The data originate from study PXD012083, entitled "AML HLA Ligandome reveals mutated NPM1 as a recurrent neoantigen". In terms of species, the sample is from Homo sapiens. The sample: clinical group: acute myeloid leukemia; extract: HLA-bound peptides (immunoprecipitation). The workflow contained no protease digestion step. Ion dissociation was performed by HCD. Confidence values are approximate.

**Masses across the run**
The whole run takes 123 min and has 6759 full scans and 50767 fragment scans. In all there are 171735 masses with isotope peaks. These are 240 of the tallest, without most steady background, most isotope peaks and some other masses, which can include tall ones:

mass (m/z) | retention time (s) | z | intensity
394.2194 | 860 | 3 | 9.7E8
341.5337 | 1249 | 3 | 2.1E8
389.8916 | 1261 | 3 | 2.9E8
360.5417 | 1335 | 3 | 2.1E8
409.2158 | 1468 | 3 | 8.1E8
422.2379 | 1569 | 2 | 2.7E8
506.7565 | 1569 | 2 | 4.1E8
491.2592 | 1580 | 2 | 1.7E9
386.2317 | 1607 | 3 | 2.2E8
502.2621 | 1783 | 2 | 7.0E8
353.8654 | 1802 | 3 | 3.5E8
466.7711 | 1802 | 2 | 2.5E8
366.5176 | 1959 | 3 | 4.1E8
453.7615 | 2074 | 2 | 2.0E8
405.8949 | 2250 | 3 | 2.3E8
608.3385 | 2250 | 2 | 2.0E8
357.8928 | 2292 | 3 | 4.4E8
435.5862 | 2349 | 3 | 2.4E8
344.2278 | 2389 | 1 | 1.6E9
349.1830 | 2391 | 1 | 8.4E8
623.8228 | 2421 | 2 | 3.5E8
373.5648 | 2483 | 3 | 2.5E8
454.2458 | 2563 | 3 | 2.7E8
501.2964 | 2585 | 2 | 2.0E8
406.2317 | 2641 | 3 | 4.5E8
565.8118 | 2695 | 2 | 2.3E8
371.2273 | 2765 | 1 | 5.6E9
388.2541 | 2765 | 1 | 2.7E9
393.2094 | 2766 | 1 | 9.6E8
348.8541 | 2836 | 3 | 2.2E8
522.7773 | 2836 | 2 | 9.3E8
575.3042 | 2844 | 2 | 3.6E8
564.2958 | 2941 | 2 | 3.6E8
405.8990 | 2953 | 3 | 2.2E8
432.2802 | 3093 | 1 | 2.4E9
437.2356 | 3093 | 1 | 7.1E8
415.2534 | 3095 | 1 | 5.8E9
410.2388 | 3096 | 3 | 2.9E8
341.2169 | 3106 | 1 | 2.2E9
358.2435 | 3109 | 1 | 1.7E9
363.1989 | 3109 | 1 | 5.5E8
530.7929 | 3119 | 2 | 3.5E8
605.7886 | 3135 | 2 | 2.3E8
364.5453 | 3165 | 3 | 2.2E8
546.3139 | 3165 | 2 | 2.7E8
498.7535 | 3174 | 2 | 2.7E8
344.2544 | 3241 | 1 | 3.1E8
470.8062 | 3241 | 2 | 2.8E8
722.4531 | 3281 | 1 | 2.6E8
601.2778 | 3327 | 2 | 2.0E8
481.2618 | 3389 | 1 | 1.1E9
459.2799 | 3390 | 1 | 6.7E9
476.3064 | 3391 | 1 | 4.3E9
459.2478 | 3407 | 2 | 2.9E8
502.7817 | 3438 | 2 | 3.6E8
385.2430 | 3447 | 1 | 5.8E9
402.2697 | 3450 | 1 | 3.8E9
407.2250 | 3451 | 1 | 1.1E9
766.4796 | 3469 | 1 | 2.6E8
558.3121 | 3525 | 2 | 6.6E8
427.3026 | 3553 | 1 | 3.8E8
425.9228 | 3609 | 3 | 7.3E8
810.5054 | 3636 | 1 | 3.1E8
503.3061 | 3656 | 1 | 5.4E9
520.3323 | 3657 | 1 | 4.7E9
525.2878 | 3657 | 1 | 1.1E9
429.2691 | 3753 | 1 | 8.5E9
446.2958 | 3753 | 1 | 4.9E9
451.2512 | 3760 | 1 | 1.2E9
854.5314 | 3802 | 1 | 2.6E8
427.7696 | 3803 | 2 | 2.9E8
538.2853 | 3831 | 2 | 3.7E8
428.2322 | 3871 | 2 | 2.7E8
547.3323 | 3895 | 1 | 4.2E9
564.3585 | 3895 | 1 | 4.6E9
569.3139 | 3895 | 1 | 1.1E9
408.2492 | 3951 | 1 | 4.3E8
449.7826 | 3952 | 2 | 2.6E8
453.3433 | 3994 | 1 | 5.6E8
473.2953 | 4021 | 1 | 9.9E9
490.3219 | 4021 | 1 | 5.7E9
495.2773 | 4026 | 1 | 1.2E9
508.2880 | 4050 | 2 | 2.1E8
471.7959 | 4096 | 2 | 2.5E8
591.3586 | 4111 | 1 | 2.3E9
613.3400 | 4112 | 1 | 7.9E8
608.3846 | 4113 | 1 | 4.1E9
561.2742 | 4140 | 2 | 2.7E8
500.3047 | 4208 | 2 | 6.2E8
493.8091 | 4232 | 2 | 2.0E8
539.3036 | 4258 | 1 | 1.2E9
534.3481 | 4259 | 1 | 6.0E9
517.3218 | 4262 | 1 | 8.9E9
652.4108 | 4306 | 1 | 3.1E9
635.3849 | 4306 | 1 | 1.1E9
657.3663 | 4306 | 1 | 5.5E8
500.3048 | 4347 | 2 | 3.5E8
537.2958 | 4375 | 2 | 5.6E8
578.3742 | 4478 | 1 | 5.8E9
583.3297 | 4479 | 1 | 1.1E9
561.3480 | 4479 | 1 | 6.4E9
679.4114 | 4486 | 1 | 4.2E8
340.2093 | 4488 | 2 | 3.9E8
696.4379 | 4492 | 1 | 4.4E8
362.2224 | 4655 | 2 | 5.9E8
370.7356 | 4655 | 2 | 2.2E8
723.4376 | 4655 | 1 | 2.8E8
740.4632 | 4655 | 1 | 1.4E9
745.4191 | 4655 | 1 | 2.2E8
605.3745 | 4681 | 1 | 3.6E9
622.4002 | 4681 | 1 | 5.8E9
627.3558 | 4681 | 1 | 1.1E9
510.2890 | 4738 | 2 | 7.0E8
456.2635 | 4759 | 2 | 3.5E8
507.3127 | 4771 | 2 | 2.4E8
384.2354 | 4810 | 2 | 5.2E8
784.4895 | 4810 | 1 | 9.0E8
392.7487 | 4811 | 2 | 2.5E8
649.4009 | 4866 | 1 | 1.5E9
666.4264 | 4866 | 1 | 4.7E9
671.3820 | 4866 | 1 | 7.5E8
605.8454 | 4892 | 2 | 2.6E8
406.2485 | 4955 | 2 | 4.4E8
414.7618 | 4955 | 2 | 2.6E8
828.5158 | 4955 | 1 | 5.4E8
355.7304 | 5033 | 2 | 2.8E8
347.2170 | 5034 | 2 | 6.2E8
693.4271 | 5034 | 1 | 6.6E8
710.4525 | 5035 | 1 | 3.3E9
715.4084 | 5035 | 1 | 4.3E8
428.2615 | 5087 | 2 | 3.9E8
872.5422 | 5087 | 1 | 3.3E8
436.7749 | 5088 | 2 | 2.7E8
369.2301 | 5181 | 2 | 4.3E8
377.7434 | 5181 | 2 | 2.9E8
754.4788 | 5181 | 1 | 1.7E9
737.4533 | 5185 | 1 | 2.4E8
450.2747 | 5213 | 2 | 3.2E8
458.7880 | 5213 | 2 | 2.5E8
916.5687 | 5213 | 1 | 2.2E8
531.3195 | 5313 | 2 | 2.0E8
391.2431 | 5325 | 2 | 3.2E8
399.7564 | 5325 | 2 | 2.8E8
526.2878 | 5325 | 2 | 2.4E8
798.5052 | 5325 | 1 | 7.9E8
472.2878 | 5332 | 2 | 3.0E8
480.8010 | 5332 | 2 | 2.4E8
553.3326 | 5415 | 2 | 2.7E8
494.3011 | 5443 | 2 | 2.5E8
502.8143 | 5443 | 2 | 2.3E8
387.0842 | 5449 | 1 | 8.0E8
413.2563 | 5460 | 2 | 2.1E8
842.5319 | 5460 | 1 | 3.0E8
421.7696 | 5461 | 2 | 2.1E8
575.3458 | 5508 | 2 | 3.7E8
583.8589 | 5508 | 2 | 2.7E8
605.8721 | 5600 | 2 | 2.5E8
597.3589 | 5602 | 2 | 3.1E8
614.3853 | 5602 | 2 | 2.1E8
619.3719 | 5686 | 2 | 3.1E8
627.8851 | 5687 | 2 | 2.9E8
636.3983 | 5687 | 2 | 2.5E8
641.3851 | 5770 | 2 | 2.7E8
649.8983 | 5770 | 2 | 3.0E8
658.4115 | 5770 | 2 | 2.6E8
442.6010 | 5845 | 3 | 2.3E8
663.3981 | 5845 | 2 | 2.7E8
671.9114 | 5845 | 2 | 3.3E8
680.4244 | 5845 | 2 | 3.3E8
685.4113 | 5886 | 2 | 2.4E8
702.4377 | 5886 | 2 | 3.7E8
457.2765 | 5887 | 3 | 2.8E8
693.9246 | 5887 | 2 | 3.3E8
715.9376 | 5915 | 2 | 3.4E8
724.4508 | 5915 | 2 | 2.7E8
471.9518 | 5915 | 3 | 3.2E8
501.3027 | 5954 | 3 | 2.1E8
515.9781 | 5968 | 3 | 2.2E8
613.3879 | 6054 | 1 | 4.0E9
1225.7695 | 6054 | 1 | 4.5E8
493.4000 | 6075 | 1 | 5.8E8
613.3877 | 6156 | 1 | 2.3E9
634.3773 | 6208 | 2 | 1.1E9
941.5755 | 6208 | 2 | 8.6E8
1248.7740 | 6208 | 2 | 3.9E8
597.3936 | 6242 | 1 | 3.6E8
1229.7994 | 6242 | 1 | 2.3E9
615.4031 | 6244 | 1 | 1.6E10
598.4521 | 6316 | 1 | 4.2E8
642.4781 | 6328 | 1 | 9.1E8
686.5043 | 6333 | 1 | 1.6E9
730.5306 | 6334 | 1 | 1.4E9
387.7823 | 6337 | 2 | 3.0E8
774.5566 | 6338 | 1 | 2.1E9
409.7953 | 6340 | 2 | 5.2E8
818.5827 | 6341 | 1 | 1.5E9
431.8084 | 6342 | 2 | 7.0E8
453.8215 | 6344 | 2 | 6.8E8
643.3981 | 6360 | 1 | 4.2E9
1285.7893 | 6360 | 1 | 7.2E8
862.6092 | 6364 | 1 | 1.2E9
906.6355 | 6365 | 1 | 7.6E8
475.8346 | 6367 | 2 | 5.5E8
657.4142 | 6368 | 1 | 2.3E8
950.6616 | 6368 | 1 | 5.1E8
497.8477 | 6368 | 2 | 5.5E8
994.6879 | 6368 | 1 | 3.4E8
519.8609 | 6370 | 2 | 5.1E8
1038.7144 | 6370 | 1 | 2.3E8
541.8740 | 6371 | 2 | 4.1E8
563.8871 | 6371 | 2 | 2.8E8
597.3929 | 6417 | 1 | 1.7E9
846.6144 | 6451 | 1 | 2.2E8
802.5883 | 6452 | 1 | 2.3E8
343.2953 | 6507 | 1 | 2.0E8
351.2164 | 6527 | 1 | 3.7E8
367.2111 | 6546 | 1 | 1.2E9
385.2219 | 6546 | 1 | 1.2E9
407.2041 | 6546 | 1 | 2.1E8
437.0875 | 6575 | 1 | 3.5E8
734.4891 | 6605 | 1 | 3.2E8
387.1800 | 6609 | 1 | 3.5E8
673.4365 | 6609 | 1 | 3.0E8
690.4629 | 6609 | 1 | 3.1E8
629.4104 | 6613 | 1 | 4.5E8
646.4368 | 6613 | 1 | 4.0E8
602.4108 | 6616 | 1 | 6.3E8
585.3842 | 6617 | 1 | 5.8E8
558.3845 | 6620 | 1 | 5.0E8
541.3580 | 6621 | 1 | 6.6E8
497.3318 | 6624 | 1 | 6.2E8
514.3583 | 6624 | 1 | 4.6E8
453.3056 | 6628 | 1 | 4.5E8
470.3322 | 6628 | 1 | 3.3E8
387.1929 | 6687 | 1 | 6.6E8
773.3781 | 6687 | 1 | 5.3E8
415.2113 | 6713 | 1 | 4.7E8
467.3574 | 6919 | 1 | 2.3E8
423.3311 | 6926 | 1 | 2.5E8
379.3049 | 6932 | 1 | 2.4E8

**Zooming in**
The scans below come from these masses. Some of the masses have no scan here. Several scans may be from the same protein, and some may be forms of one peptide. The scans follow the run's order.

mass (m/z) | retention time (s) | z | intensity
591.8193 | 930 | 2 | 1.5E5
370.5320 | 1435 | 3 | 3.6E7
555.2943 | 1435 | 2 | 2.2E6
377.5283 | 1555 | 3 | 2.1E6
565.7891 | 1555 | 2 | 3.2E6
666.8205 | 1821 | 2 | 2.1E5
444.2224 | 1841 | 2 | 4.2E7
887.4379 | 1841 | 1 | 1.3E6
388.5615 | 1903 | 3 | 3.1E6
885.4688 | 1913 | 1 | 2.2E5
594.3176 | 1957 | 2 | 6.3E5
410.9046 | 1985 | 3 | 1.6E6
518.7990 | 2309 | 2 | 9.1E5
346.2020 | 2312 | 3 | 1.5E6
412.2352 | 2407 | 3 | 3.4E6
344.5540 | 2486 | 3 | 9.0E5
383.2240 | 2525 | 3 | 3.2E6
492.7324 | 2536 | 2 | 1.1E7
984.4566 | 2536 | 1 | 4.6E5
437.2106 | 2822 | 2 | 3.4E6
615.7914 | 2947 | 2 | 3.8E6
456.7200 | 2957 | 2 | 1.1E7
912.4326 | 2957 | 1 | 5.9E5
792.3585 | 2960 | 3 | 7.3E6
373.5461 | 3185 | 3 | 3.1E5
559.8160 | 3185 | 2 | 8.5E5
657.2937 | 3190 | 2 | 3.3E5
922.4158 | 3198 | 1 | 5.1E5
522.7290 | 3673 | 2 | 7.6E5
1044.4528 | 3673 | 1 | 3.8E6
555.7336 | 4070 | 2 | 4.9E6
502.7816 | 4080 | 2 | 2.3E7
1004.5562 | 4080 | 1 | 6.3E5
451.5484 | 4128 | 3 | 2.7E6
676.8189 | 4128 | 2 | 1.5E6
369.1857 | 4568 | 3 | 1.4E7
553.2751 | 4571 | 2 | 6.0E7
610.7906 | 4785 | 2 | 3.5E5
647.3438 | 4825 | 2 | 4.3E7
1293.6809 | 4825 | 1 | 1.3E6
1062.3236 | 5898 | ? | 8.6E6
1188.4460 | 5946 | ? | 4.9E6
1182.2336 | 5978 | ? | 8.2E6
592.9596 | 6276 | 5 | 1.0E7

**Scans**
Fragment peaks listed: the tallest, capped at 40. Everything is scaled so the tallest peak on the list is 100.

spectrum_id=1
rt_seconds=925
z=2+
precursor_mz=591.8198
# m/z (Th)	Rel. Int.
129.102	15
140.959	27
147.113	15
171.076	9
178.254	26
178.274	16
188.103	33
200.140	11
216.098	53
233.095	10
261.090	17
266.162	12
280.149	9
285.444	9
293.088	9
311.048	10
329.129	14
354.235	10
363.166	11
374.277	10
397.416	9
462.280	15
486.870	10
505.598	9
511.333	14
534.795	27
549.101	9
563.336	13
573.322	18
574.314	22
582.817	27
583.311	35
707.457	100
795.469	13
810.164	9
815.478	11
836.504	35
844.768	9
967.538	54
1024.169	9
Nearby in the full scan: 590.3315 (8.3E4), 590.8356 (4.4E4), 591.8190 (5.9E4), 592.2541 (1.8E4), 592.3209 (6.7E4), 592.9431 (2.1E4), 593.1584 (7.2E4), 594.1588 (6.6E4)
Annotation: y1-H2O+ = 129.102; y1+ = 147.113; a2+ = 188.103; b2+ = 216.098; int TM = 233.095; int ME = 261.090; int HK = 266.162; b3-H2O+ = 329.129; y6++ = 354.235; y3+ = 374.277; int PVHK = 462.280; y4+ = 511.333; y9++ = 534.795; prec-H2O++ = 582.817; prec-NH3++ = 583.311; y6+ = 707.457; y7+ = 836.504; y8+ = 967.538
Best hit: NTMEPVHKVK
How sure: 99%

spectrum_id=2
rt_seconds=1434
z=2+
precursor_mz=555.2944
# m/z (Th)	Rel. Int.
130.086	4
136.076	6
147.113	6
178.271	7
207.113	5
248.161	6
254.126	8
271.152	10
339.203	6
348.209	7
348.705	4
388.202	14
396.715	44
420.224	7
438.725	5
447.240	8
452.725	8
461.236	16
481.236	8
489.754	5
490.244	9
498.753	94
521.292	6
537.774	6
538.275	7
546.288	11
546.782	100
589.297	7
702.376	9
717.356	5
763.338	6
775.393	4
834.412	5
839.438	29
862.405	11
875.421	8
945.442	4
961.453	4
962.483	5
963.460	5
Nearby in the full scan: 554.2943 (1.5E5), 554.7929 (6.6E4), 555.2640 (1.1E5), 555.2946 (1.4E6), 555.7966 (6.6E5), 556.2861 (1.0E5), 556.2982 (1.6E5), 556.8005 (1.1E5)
Annotation: b2-NH3+ = 254.126; b2+ = 271.152; b5++ = 339.203; b6-NH3++ = 388.202; b6++ = 396.715; y7++ = 420.224; b7-NH3++ = 452.725; b7++ = 461.236; b8-NH3++ = 481.236; b8++ = 489.754; b4+ = 521.292; prec-H2O++ = 546.288; prec-NH3++ = 546.782; y5+ = 589.297; y6+ = 702.376; b6-NH3+ = 775.393; y7+ = 839.438; b8-NH3+ = 961.453
Best hit: NRHLRDEGL
How sure: 99%

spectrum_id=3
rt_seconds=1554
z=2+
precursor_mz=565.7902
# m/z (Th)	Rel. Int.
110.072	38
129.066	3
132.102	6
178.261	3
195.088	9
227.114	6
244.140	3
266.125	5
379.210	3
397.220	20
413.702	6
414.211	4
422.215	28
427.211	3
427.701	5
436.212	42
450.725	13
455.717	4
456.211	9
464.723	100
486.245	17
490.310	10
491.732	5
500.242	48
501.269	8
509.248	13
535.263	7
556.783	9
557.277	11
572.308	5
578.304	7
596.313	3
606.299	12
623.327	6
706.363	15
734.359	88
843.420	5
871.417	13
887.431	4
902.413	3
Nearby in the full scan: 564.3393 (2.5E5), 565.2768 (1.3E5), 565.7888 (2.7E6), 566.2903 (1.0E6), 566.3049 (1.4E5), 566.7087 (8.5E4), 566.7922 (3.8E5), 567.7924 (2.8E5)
Annotation: immonium H = 110.072; int GA = 129.066; y1+ = 132.102; int HG = 195.088; b2-NH3+ = 227.114; b2+ = 244.140; int QH = 266.125; a3+ = 379.210; y4+ = 397.220; b7-H2O++ = 427.211; b7-NH3++ = 427.701; b7++ = 436.212; b8-H2O++ = 455.717; b8-NH3++ = 456.211; b8++ = 464.723; b9-NH3++ = 491.732; b9++ = 500.242; b4+ = 535.263; prec-H2O++ = 556.783; prec-NH3++ = 557.277; a5+ = 578.304; y6+ = 596.313; b5+ = 606.299; a6+ = 706.363; b6+ = 734.359; a7+ = 843.420; b7+ = 871.417; y8+ = 887.431
Best hit: SRYQAQHGAL
How sure: 99%

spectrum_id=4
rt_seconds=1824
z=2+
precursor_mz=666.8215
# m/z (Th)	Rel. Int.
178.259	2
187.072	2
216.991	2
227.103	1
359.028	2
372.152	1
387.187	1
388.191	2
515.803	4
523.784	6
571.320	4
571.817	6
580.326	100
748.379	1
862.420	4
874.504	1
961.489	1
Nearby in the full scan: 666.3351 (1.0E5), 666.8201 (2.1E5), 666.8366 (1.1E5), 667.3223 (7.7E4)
Annotation: b2+ = 187.072; b4+ = 372.152; y7+ = 748.379; y8+ = 862.420; y9+ = 961.489
Best hit: DAANVNAKDMAGR
How sure: 90%

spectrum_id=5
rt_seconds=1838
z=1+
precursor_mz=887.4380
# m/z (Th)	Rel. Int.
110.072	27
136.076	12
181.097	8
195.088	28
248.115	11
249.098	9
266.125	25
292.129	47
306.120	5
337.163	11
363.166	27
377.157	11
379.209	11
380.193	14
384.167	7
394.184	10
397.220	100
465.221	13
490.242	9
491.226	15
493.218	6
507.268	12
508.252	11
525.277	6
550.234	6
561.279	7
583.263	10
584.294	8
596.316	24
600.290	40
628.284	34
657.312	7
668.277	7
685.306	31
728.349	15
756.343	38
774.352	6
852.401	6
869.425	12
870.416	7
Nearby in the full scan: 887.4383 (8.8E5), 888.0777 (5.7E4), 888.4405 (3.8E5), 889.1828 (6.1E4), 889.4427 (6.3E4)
Relative to scan 3, the neutral mass is about 243.14 Da lighter. Recurring here: that scan's y4+ and y6+. Shifted by that mass: scan 3's b4+ to 292.129 (b2+ here), b5+ to 363.166 (b3+ here), b6+ to 491.226 (b4+ here), b7+ to 628.284 (b5+ here).
Annotation: immonium H = 110.072; immonium Y = 136.076; int HG = 195.088; int QH = 266.125; b2+ = 292.129; int AQH = 337.163; b3+ = 363.166; y4-H2O+ = 379.209; int AQHG = 394.184; y4+ = 397.220; int QAQH = 465.221; b4+ = 491.226; y5-NH3+ = 508.252; y5+ = 525.277; y6+ = 596.316; a5+ = 600.290; b5+ = 628.284; a6+ = 657.312; b6-NH3+ = 668.277; b6+ = 685.306; a7+ = 728.349; b7+ = 756.343; prec-H2O+ = 869.425; prec-NH3+ = 870.416
Best hit: YQAQHGAL
How sure: 99%

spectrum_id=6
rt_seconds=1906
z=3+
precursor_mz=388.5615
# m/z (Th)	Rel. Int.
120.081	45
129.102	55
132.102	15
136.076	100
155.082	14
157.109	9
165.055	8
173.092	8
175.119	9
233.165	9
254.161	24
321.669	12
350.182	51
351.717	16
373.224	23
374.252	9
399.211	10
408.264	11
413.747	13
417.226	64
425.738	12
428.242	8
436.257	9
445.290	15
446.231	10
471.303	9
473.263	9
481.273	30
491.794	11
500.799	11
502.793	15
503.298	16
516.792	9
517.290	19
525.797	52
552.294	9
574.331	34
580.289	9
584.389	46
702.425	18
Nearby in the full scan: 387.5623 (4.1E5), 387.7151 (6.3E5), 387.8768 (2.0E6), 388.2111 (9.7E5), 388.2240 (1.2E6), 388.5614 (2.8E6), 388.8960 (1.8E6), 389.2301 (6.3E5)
Annotation: y1+ = 132.102; immonium Y = 136.076; b2+ = 254.161; b3-H2O+ = 399.211; b3+ = 417.226; b7++ = 481.273; b8++ = 516.792; a4+ = 552.294; b4+ = 580.289; y5+ = 584.389
Best hit: RPYYPRKAL
How sure: 99%

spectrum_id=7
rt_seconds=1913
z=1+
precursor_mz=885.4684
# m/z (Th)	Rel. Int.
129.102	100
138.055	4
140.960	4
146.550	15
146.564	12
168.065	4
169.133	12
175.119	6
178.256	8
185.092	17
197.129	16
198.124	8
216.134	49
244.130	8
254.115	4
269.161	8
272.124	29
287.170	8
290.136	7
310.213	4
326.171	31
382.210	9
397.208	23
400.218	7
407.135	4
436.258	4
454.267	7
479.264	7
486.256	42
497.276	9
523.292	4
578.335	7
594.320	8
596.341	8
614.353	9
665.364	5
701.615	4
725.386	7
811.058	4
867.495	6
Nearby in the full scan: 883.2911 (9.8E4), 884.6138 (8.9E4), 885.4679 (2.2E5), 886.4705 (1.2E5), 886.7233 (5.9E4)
Annotation: b2+ = 185.092; a3+ = 244.130; int ASK-H2O = 269.161; b3+ = 272.124; int ASK = 287.170; y3+ = 290.136; int PVE = 326.171; b4-H2O+ = 382.210; int PVEA = 397.208; b4+ = 400.218; int KPVE = 454.267; b5-H2O+ = 479.264; y5+ = 486.256; b5+ = 497.276; b6-H2O+ = 578.335; b6+ = 596.341; y6+ = 614.353; b7+ = 725.386
Best hit: [+42.0106]-AASKPVEAA
How sure: 99%

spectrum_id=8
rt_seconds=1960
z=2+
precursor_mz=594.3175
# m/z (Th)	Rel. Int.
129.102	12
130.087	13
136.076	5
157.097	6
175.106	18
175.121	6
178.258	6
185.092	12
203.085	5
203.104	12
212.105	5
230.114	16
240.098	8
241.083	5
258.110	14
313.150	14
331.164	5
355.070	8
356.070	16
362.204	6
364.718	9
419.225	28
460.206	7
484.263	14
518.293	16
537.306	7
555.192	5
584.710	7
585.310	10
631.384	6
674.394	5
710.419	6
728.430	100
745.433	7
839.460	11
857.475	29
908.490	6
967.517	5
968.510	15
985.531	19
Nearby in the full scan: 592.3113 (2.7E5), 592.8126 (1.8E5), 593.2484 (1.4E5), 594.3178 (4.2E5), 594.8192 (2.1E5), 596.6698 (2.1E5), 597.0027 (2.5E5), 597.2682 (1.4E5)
Annotation: y1-H2O+ = 129.102; y1-NH3+ = 130.087; int VG = 157.097; a2+ = 175.106; b2-H2O+ = 185.092; b2+ = 203.104; int TQ-H2O = 212.105; int TQ = 230.114; int QE-H2O = 240.098; int QE = 258.110; b3-H2O+ = 313.150; b3+ = 331.164; y3+ = 362.204; y7++ = 364.718; y4+ = 419.225; b4+ = 460.206; y9-H2O++ = 484.263; y5+ = 518.293; prec-H2O++ = 585.310; y6+ = 631.384; y7-H2O+ = 710.419; y7+ = 728.430; y8-H2O+ = 839.460; y8+ = 857.475; y9-H2O+ = 967.517; y9-NH3+ = 968.510; y9+ = 985.531
Best hit: TTQEPLVGSQK
How sure: 99%

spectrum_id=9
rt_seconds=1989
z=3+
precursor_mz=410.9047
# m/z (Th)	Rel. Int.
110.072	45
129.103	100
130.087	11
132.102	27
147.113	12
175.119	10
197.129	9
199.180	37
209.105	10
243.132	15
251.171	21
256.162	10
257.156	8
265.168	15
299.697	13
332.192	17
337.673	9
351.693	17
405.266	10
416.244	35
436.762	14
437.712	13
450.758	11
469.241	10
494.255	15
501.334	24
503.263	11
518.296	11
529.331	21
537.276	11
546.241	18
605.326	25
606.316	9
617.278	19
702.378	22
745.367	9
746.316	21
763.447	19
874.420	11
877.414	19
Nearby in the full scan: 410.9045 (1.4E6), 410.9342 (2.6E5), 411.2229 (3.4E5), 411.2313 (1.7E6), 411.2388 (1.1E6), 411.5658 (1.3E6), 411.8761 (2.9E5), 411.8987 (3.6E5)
Annotation: y1-H2O+ = 129.103; y1-NH3+ = 130.087; y1+ = 147.113; b4-H2O++ = 256.162; b4++ = 265.168; y3+ = 332.192; y7++ = 351.693; b3+ = 416.244; a4+ = 501.334; y5+ = 518.296; b4+ = 529.331; y6+ = 605.326; y7+ = 702.378
Best hit: RMKLPSSVGQK
How sure: 99%

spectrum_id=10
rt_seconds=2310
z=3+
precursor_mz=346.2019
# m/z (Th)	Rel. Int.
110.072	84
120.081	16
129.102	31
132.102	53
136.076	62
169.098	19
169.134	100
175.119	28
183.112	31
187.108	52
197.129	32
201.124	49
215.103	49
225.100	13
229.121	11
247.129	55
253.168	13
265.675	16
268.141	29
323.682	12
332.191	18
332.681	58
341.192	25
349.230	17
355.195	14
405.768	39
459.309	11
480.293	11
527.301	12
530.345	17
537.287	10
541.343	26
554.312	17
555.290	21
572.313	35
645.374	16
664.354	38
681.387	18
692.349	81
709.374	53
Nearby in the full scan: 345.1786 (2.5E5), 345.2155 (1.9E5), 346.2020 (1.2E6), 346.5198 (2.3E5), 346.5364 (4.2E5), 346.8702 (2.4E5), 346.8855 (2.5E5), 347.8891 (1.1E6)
Annotation: immonium H = 110.072; y1+ = 132.102; b2-NH3+ = 268.141; b6++ = 355.195; b5-H2O+ = 554.312; b5-NH3+ = 555.290; b5+ = 572.313; b6-NH3+ = 692.349; b6+ = 709.374
Best hit: QRLSSHPVL
How sure: 90%

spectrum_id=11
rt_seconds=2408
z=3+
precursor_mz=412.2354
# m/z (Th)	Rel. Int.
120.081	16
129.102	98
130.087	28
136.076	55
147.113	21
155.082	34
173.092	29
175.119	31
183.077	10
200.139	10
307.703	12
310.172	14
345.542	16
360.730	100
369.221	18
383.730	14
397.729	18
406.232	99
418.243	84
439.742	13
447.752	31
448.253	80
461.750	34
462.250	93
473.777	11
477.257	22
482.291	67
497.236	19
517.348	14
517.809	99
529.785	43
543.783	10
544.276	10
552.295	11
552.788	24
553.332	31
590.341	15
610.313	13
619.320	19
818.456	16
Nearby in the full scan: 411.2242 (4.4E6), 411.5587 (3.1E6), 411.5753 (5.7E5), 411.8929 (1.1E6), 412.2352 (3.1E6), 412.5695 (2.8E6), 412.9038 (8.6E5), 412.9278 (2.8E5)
Annotation: immonium Y = 136.076; a2+ = 173.092; y1+ = 175.119; b2-H2O+ = 183.077; int AK = 200.139; y8+++ = 345.542; y5++ = 360.730; y9+++ = 369.221; prec-H2O+++ = 406.232; y6++ = 418.243; y7-NH3++ = 473.777; y3-NH3+ = 477.257; y7++ = 482.291; b5-H2O+ = 497.236; y8++ = 517.809; y9++ = 553.332; y4-NH3+ = 590.341; y6-NH3+ = 818.456
Best hit: EAAKDLLYRR
How sure: 99%

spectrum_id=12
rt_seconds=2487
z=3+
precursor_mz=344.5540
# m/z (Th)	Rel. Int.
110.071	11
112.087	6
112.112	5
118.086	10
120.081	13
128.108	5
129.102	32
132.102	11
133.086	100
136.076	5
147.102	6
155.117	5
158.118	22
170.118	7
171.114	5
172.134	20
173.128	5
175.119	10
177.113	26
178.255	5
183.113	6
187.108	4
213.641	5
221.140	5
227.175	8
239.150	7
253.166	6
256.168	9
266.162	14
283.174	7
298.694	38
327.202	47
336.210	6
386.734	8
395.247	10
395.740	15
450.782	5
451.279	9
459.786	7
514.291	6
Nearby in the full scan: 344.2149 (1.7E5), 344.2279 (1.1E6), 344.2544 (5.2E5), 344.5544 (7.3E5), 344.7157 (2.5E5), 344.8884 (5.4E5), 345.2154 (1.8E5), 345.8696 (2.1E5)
Annotation: no assignments
Best hit: unknown

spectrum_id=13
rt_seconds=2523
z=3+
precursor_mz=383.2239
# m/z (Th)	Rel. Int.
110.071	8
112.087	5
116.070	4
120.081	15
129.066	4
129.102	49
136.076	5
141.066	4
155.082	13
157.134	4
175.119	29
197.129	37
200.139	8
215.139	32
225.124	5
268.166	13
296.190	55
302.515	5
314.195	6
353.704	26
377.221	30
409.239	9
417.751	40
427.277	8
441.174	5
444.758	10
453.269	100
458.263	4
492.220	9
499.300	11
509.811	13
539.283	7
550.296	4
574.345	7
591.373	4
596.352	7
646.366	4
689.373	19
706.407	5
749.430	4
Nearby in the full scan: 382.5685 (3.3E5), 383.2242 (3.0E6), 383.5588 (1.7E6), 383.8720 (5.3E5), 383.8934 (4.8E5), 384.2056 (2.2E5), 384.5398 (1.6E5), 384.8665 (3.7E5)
Annotation: immonium R-NH3 = 112.087; immonium F = 120.081; y1+ = 175.119; int AK = 200.139; a2+ = 215.139; b2-H2O+ = 225.124; y4++ = 296.190; y7+++ = 302.515; y2-NH3+ = 314.195; y5++ = 353.704; prec-H2O+++ = 377.221; y6-NH3++ = 409.239; y6++ = 417.751; y3-NH3+ = 427.277; y7-NH3++ = 444.758; y7++ = 453.269; y8++ = 509.811; b5-H2O+ = 539.283; y4-NH3+ = 574.345; y4+ = 591.373; y5-NH3+ = 689.373
Best hit: ELAKDFIRR
How sure: 99%

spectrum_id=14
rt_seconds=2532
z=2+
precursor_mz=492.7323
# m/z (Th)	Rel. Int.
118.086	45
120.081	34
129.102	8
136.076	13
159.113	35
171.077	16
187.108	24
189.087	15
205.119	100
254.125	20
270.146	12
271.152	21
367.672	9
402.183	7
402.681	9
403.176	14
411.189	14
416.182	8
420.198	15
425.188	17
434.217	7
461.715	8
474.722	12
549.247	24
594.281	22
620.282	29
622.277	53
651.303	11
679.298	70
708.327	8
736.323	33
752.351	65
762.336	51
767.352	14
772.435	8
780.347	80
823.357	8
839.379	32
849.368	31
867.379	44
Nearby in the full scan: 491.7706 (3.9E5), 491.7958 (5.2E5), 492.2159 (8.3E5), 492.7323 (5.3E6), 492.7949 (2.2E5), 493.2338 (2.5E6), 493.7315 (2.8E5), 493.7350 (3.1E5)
Annotation: y1+ = 118.086; immonium Y = 136.076; int TS-H2O = 171.077; y2-H2O+ = 187.108; int TS = 189.087; y2+ = 205.119; b2-NH3+ = 254.125; b2+ = 271.152; b8-H2O++ = 425.188; b3+ = 434.217; a5+ = 594.281; b5+ = 622.277; a6+ = 651.303; b6+ = 679.298; a7+ = 752.351; b7-H2O+ = 762.336; b7+ = 780.347; a8+ = 839.379; b8-H2O+ = 849.368; b8+ = 867.379
Best hit: NRYGMGTSV
How sure: 99%

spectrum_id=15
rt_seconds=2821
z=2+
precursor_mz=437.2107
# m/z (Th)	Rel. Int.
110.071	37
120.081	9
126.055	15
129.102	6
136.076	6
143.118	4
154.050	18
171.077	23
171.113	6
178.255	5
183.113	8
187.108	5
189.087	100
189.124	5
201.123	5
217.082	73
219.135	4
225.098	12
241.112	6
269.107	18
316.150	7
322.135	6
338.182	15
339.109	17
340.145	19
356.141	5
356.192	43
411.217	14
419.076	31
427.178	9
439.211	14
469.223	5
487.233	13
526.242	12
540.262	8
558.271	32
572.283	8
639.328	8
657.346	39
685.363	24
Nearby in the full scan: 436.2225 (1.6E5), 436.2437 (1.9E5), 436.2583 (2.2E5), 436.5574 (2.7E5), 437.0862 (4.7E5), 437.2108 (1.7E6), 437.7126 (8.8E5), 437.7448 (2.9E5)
Annotation: immonium H = 110.071; int VA-CO = 143.118; int VA = 171.113; a2+ = 189.087; y2-H2O+ = 201.123; b2+ = 217.082; y2+ = 219.135; int HS = 225.098; int MH-CO = 241.112; int MH = 269.107; b3+ = 316.150; y3-H2O+ = 338.182; int AMH = 340.145; int MHS = 356.141; y3+ = 356.192; int AMHS = 427.178; int VAMH = 439.211; y4-H2O+ = 469.223; y4+ = 487.233; y5-H2O+ = 540.262; y5+ = 558.271; y6-H2O+ = 639.328
Best hit: SEVAMHSL
How sure: 99%

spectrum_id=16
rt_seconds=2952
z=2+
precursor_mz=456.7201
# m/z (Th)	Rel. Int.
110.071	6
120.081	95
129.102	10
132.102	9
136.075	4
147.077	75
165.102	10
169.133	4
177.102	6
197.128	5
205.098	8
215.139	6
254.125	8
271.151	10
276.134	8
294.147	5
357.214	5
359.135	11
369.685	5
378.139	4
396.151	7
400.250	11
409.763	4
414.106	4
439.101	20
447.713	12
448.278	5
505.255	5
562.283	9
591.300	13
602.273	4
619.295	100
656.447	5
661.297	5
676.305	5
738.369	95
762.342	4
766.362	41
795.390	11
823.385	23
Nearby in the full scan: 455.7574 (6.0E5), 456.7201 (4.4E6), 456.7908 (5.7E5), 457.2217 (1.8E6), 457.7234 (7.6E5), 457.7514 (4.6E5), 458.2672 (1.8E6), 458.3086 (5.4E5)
Annotation: immonium F = 120.081; y2+ = 147.077; int GF-CO = 177.102; int GF = 205.098; b2-NH3+ = 254.125; b2+ = 271.151; y3-H2O+ = 276.134; y3+ = 294.147; prec-H2O++ = 447.713; b4+ = 505.255; b5+ = 562.283; a6+ = 591.300; b6-NH3+ = 602.273; b6+ = 619.295; a7+ = 738.369; b7+ = 766.362; a8+ = 795.390; b8+ = 823.385
Best hit: NRFSGGFGA
How sure: 99%

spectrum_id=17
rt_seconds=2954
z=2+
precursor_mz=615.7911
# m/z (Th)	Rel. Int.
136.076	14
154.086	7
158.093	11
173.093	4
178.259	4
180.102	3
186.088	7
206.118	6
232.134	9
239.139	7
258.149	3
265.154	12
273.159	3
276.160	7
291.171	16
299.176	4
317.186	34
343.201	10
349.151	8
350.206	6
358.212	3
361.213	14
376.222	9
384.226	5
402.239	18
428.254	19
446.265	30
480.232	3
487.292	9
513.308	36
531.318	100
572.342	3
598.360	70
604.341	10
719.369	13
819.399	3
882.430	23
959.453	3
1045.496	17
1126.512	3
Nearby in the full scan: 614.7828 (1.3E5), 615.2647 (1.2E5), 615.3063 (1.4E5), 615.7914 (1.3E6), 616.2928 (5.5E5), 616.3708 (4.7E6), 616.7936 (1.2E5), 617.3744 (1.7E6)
Annotation: immonium Y = 136.076; a2+ = 158.093; b2+ = 186.088; b3+ = 349.151; y6+ = 604.341; y7+ = 719.369; y8+ = 882.430; y9+ = 1045.496
Best hit: NAYYDSSVVGR
How sure: 90%

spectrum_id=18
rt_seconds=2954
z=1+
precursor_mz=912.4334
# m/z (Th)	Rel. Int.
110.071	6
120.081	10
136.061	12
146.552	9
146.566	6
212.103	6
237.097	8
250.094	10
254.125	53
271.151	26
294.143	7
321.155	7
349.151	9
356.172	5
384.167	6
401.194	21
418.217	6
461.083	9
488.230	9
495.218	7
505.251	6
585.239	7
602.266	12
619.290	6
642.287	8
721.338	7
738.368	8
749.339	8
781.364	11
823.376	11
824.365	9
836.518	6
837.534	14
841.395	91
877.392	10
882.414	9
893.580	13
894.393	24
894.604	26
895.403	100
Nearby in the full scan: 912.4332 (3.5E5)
The same neutral mass as scan 16, at another charge and at about the same time. Shared peaks include scan 16's b2+, b4+, b6+, b8+ and y3+.
Annotation: immonium F = 120.081; b2+ = 271.151; y3+ = 294.143; int FSGG = 349.151; b3+ = 418.217; y6+ = 495.218; b4+ = 505.251; b6-NH3+ = 602.266; b6+ = 619.290; y7+ = 642.287; b7-NH3+ = 749.339; y8-NH3+ = 781.364; b8+ = 823.376; prec-NH3+ = 895.403
Best hit: NRFSGGFGA
How sure: 99%

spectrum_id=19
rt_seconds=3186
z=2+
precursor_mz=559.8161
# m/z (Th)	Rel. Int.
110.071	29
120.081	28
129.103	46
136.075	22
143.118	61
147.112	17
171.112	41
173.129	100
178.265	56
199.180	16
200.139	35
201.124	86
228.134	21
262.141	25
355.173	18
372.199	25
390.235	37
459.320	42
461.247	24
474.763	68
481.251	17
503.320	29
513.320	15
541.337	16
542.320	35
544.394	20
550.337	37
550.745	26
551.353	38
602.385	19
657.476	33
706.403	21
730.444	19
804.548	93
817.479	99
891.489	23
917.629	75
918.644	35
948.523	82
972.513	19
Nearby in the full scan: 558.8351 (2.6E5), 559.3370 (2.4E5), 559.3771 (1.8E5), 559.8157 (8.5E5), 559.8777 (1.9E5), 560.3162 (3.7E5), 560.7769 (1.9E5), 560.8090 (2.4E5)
Annotation: y1-H2O+ = 129.103; a2+ = 143.118; y1+ = 147.112; b2+ = 171.112; y2+ = 262.141; y3+ = 390.235; y8++ = 474.763; y4+ = 503.320; y5+ = 602.385; y6+ = 730.444; y7+ = 817.479; y8+ = 948.523; b9+ = 972.513
Best hit: GLMSQVIKDK
How sure: 99%

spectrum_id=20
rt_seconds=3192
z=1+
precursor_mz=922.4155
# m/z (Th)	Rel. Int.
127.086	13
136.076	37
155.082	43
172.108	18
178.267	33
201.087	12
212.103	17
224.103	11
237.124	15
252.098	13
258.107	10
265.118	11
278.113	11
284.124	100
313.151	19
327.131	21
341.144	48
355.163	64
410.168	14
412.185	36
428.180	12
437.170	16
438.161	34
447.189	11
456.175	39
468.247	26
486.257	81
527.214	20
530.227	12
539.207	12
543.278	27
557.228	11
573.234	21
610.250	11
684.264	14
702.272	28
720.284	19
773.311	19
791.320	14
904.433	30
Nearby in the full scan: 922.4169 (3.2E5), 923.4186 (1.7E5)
Annotation: immonium Y = 136.076; int GPG = 212.103; a2+ = 237.124; int GEA = 258.107; b2+ = 265.118; int PGE = 284.124; int DGPG = 327.131; int GPGE = 341.144; int PGEA = 355.163; b4+ = 437.170; y5-H2O+ = 468.247; y5+ = 486.257; y6+ = 543.278; b6-H2O+ = 573.234; b7-H2O+ = 702.272; b7+ = 720.284; b8-H2O+ = 773.311; b8+ = 791.320
Best hit: YTDGPGEAL
How sure: 99%

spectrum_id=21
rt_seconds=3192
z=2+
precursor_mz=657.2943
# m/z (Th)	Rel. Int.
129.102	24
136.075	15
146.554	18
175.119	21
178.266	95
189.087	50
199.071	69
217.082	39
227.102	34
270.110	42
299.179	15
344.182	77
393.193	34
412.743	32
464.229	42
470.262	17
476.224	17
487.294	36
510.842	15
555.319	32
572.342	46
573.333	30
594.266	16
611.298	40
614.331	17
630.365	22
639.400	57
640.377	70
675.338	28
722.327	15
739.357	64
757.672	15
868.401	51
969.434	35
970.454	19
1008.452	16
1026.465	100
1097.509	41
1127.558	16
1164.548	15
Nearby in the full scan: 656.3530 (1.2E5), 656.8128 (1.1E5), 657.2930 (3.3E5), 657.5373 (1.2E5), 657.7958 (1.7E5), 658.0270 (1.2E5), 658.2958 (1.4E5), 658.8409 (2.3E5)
Annotation: y1+ = 175.119; a2+ = 189.087; b2-H2O+ = 199.071; b2+ = 217.082; b3-H2O+ = 270.110; y3+ = 393.193; y4+ = 464.229; y8-H2O++ = 476.224; y5-NH3+ = 594.266; y5+ = 611.298; y6-NH3+ = 722.327; y6+ = 739.357; y7+ = 868.401; y8+ = 969.434; y9-H2O+ = 1008.452; y9+ = 1026.465; y10+ = 1097.509
Best hit: DTAGTEQFASMR
How sure: 99%

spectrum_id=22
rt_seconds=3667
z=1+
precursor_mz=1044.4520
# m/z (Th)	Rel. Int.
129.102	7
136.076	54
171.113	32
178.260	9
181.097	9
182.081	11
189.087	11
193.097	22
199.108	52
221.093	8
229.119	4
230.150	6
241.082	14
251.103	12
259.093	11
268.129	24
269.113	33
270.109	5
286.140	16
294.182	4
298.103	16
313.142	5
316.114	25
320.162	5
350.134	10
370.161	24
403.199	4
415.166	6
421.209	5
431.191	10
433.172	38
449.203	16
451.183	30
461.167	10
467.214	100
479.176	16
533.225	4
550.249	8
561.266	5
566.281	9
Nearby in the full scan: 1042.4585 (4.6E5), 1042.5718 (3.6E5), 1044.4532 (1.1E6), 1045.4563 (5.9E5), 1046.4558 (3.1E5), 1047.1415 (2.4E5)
Annotation: immonium Y = 136.076; int PT-CO = 171.113; int PT-H2O = 181.097; y1+ = 182.081; int TS = 189.087; int GY-CO = 193.097; int PT = 199.108; int GY = 221.093; y2-H2O+ = 251.103; b2+ = 259.093; int PTS-H2O = 268.129; y2+ = 269.113; int PTS = 286.140; b3+ = 316.114; int GYV = 320.162; int EGY = 350.134; y3+ = 370.161; y4-H2O+ = 449.203; a4+ = 451.183; b4-H2O+ = 461.167; y4+ = 467.214; b4+ = 479.176; y5+ = 566.281
Best hit: EEGYVPTSY
How sure: 99%

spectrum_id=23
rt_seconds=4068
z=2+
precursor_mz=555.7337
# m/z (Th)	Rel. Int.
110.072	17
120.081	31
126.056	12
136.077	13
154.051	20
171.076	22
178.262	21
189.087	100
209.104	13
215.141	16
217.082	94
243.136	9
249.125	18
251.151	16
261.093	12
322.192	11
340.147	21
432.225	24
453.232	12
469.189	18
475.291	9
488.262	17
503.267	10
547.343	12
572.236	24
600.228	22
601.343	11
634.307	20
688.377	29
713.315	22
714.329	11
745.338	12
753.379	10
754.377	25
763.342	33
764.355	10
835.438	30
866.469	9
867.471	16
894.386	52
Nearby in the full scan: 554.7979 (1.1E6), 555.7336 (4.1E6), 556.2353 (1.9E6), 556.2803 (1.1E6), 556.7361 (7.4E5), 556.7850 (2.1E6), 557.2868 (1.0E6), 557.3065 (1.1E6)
Annotation: immonium H = 110.072; immonium Y = 136.077; a2+ = 189.087; int AH = 209.104; b2+ = 217.082; int HL = 251.151; int EM = 261.093; int MAH = 340.147; y3+ = 432.225; int MAHL = 453.232; int EMAH = 469.189; y4+ = 503.267; y5+ = 634.307; y6-H2O+ = 745.338; y6+ = 763.342; y7+ = 894.386
Best hit: SEMEMAHLY
How sure: 99%

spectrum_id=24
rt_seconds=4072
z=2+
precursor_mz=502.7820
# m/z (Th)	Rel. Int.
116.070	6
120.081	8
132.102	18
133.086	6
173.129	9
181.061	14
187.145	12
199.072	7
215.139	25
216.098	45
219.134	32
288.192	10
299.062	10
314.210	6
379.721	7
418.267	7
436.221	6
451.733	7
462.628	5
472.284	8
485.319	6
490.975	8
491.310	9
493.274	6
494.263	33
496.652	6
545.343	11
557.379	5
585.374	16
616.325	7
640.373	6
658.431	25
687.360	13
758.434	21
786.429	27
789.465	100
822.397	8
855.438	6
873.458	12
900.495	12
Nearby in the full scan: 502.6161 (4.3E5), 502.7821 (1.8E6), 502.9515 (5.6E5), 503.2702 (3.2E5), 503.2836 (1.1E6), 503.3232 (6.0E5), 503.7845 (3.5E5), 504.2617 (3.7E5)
Annotation: y1+ = 132.102; b2-NH3+ = 199.072; b2+ = 216.098; y2+ = 219.134; prec-NH3++ = 494.263; y5+ = 545.343; b5+ = 616.325; y6+ = 658.431; b6+ = 687.360; a7+ = 758.434; b7+ = 786.429; y7+ = 789.465; b8+ = 873.458; y8-NH3+ = 900.495
Best hit: SQMLRAVSL
How sure: 99%

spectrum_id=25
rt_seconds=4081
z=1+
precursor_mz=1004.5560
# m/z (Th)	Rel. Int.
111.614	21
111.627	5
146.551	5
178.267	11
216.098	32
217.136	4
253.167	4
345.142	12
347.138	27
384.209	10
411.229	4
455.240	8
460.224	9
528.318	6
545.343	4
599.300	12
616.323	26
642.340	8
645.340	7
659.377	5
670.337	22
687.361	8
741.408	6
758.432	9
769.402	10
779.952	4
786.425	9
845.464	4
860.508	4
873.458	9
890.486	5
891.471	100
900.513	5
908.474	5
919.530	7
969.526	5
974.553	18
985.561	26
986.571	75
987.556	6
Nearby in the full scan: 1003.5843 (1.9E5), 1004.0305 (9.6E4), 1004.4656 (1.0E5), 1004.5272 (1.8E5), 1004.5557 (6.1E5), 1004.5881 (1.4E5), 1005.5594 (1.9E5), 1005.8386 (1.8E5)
Same neutral mass as scan 24, in a different charge state and at about the same time. Recurring here: scan 24's b2+, b5+, b6+, b7+, b8+ and y5+.
Annotation: b2+ = 216.098; b3+ = 347.138; b4+ = 460.224; y5-NH3+ = 528.318; y5+ = 545.343; b5-NH3+ = 599.300; b5+ = 616.323; b6-NH3+ = 670.337; b6+ = 687.361; a7+ = 758.432; b7-NH3+ = 769.402; b7+ = 786.425; a8+ = 845.464; b8+ = 873.458; y8-NH3+ = 900.513
Best hit: SQMLRAVSL
How sure: 99%

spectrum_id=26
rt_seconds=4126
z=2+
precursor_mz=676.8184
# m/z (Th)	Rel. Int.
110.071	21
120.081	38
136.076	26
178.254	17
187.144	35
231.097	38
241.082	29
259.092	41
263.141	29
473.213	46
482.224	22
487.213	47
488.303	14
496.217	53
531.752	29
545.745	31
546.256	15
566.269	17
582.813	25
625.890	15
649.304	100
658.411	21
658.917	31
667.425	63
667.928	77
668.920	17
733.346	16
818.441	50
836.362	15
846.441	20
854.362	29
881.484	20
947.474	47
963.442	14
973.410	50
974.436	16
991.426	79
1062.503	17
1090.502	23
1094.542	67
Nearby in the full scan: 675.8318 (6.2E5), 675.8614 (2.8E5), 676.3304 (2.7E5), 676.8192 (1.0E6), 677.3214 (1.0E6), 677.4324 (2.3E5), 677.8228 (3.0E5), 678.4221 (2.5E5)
Annotation: immonium H = 110.071; immonium F = 120.081; immonium Y = 136.076; a2+ = 231.097; b2-H2O+ = 241.082; b2+ = 259.092; y2+ = 263.141; b7-H2O++ = 487.213; b7++ = 496.217; b8++ = 545.745; y6+ = 818.441; b6-H2O+ = 836.362; b6+ = 854.362; y7+ = 947.474; b7-H2O+ = 973.410; b7+ = 991.426; a8+ = 1062.503; b8+ = 1090.502; y8+ = 1094.542
Best hit: EEFEYRHVML
How sure: 99%

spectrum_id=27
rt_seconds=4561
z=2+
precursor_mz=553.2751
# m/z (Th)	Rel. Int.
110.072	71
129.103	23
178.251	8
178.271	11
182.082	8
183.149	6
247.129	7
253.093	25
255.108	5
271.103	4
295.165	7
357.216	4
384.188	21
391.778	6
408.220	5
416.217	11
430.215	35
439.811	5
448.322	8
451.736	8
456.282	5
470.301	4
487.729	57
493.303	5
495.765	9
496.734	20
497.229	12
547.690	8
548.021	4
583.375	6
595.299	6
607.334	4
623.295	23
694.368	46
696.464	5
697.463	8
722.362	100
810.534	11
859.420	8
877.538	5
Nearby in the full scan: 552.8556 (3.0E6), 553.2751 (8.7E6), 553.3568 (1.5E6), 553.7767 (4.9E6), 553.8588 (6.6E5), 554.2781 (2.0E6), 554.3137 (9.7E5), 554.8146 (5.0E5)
Annotation: immonium H = 110.072; y2+ = 247.129; int HD = 253.093; b2-NH3+ = 255.108; y3+ = 384.188; b7++ = 430.215; b8++ = 487.729; y8++ = 495.765; a5+ = 595.299; b5+ = 623.295; a6+ = 694.368; b6+ = 722.362; b7+ = 859.420
Best hit: DRFGFVHDL
How sure: 98%

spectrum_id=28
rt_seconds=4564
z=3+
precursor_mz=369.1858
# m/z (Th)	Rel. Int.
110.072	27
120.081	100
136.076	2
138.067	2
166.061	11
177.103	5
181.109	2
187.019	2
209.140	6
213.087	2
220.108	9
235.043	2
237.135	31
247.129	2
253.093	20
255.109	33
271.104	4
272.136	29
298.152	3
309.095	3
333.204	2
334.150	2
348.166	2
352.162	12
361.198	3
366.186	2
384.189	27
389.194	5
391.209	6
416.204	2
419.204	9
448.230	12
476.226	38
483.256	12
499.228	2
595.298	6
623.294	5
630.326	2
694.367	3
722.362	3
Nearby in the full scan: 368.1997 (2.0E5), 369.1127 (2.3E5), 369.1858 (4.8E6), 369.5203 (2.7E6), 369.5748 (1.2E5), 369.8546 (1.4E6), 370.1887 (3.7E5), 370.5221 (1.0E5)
The same neutral mass as scan 27, in a different charge state and at about the same time. Shared peaks include scan 27's b5+, b6+, y2+ and y3+.
Annotation: immonium H = 110.072; immonium F = 120.081; int VH-CO = 209.140; int VH = 237.135; y2+ = 247.129; int HD = 253.093; b2-NH3+ = 255.109; b2+ = 272.136; int VHD = 352.162; int RFG = 361.198; y3+ = 384.189; a3+ = 391.209; b3+ = 419.204; a4+ = 448.230; b4+ = 476.226; y4+ = 483.256; int FVHD = 499.228; a5+ = 595.298; b5+ = 623.294; y5+ = 630.326; a6+ = 694.367; b6+ = 722.362
Best hit: DRFGFVHDL
How sure: 99%

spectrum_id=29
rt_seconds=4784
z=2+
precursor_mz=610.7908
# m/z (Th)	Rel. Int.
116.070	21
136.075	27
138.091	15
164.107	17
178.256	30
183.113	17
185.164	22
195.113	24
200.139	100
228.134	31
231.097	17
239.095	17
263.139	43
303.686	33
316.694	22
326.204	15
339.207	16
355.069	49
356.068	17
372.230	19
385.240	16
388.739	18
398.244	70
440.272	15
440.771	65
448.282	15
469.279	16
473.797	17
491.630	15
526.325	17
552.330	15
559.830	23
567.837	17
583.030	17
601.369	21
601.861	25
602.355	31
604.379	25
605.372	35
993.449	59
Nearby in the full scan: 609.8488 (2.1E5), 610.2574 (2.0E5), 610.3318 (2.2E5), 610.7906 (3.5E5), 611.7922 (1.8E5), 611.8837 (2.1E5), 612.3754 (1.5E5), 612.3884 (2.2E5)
Annotation: no assignments
Best hit: not identified

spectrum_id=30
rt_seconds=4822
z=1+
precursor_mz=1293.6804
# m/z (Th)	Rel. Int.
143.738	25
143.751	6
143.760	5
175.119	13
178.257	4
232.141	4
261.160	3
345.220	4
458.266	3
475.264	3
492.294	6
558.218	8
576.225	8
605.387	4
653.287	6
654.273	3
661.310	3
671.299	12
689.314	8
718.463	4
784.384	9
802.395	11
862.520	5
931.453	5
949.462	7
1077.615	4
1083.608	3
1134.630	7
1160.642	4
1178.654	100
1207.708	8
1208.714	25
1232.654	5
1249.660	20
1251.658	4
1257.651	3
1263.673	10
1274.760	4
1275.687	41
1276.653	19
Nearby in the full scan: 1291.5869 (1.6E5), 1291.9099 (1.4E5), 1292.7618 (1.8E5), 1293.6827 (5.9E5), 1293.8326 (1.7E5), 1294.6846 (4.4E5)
Annotation: y1+ = 175.119; y2+ = 232.141; int LF = 261.160; y3+ = 345.220; y4+ = 492.294; b6-H2O+ = 558.218; b6+ = 576.225; y5+ = 605.387; b7-H2O+ = 671.299; b7+ = 689.314; y6+ = 718.463; b8-H2O+ = 784.384; b8+ = 802.395; y8+ = 862.520; b9-H2O+ = 931.453; b9+ = 949.462; y10+ = 1077.615; y11-H2O+ = 1160.642; y11+ = 1178.654; prec-H2O+ = 1275.687; prec-NH3+ = 1276.653
Best hit: DTQSGSLLFIGR
How sure: 99%

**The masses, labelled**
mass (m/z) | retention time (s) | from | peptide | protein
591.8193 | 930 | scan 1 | NTMEPVHKVK | BBX
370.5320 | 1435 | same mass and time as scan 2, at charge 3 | NRHLRDEGL | VAPA
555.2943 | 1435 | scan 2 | NRHLRDEGL | VAPA
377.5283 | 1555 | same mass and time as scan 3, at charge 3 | SRYQAQHGAL | DBP
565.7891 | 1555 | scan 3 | SRYQAQHGAL | DBP
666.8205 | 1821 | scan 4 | DAANVNAKDMAGR | TNKS
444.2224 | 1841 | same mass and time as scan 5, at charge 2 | YQAQHGAL | DBP
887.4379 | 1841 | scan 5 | YQAQHGAL | DBP
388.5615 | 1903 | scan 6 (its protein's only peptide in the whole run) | RPYYPRKAL | APOBEC3H (rests on one peptide)
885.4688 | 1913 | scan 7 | [+42.0106]-AASKPVEAA | TOMM70
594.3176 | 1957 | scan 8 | TTQEPLVGSQK | BBX
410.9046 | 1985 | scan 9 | RMKLPSSVGQK | DMAP1
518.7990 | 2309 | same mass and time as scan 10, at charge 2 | QRLSSHPVL | SNX5
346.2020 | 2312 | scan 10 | QRLSSHPVL | SNX5
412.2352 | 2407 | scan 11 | EAAKDLLYRR | SNX5
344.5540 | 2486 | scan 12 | unknown | -
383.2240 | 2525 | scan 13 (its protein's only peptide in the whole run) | ELAKDFIRR | DAPK3 (rests on one peptide)
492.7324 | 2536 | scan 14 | NRYGMGTSV | PDHA1
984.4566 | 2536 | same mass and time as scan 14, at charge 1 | NRYGMGTSV | PDHA1
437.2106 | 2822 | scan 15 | SEVAMHSL | BIK
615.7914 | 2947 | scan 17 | NAYYDSSVVGR | CLTCL1
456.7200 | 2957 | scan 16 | NRFSGGFGA | DDX3Y
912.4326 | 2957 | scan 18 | NRFSGGFGA | DDX3Y
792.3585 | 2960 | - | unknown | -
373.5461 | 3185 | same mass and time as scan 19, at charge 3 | GLMSQVIKDK | COPS5
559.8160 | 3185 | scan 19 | GLMSQVIKDK | COPS5
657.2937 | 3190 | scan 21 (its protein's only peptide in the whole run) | DTAGTEQFASMR | RAP2A (or a close relative) (rests on one peptide)
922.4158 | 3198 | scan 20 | YTDGPGEAL | DDX3Y
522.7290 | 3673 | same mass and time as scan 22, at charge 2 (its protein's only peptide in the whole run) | EEGYVPTSY | FNBP1L (or a close relative) (rests on one peptide)
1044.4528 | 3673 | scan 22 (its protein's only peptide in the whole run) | EEGYVPTSY | FNBP1L (or a close relative) (rests on one peptide)
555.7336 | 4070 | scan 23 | SEMEMAHLY | TOMM70
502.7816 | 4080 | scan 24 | SQMLRAVSL | BAZ2A
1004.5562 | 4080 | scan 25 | SQMLRAVSL | BAZ2A
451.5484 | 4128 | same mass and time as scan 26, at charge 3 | EEFEYRHVML | CKS1B
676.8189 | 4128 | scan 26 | EEFEYRHVML | CKS1B
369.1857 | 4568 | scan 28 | DRFGFVHDL | CLTCL1
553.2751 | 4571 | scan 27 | DRFGFVHDL | CLTCL1
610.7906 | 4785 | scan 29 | unknown | -
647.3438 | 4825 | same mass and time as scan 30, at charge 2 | DTQSGSLLFIGR | SERPINH1
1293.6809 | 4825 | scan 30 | DTQSGSLLFIGR | SERPINH1
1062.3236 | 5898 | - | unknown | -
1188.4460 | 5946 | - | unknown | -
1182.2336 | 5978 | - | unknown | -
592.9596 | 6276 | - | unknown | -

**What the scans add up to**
- Scans 1 and 8: 2 peptides of HMG box transcription factor BBX (BBX, Q8WY36). These scans cover residues 792-801 and 814-824 of its 941 residues.
- Scans 3 and 5: 2 peptides of D site-binding protein (DBP, Q10586). These scans cover residues 316-325 of its 325 residues.
- Scans 7 and 23: 2 peptides of Mitochondrial import receptor subunit TOM70 (TOMM70, O94826). These scans cover residues 2-10 and 577-585 of its 608 residues.
- Scans 10 and 11: 2 peptides of Sorting nexin-5 (SNX5, Q9Y5X3). These scans cover residues 148-156 and 303-312 of its 404 residues.
- Scans 16, 18 and 20: 2 peptides of ATP-dependent RNA helicase DDX3Y (DDX3Y, O15523). These scans cover residues 241-249 and 589-597 of its 660 residues.
- Scans 17, 27 and 28: 2 peptides of Clathrin heavy chain 2 (CLTCL1, P53675). These scans cover residues 779-787 and 897-907 of its 1640 residues.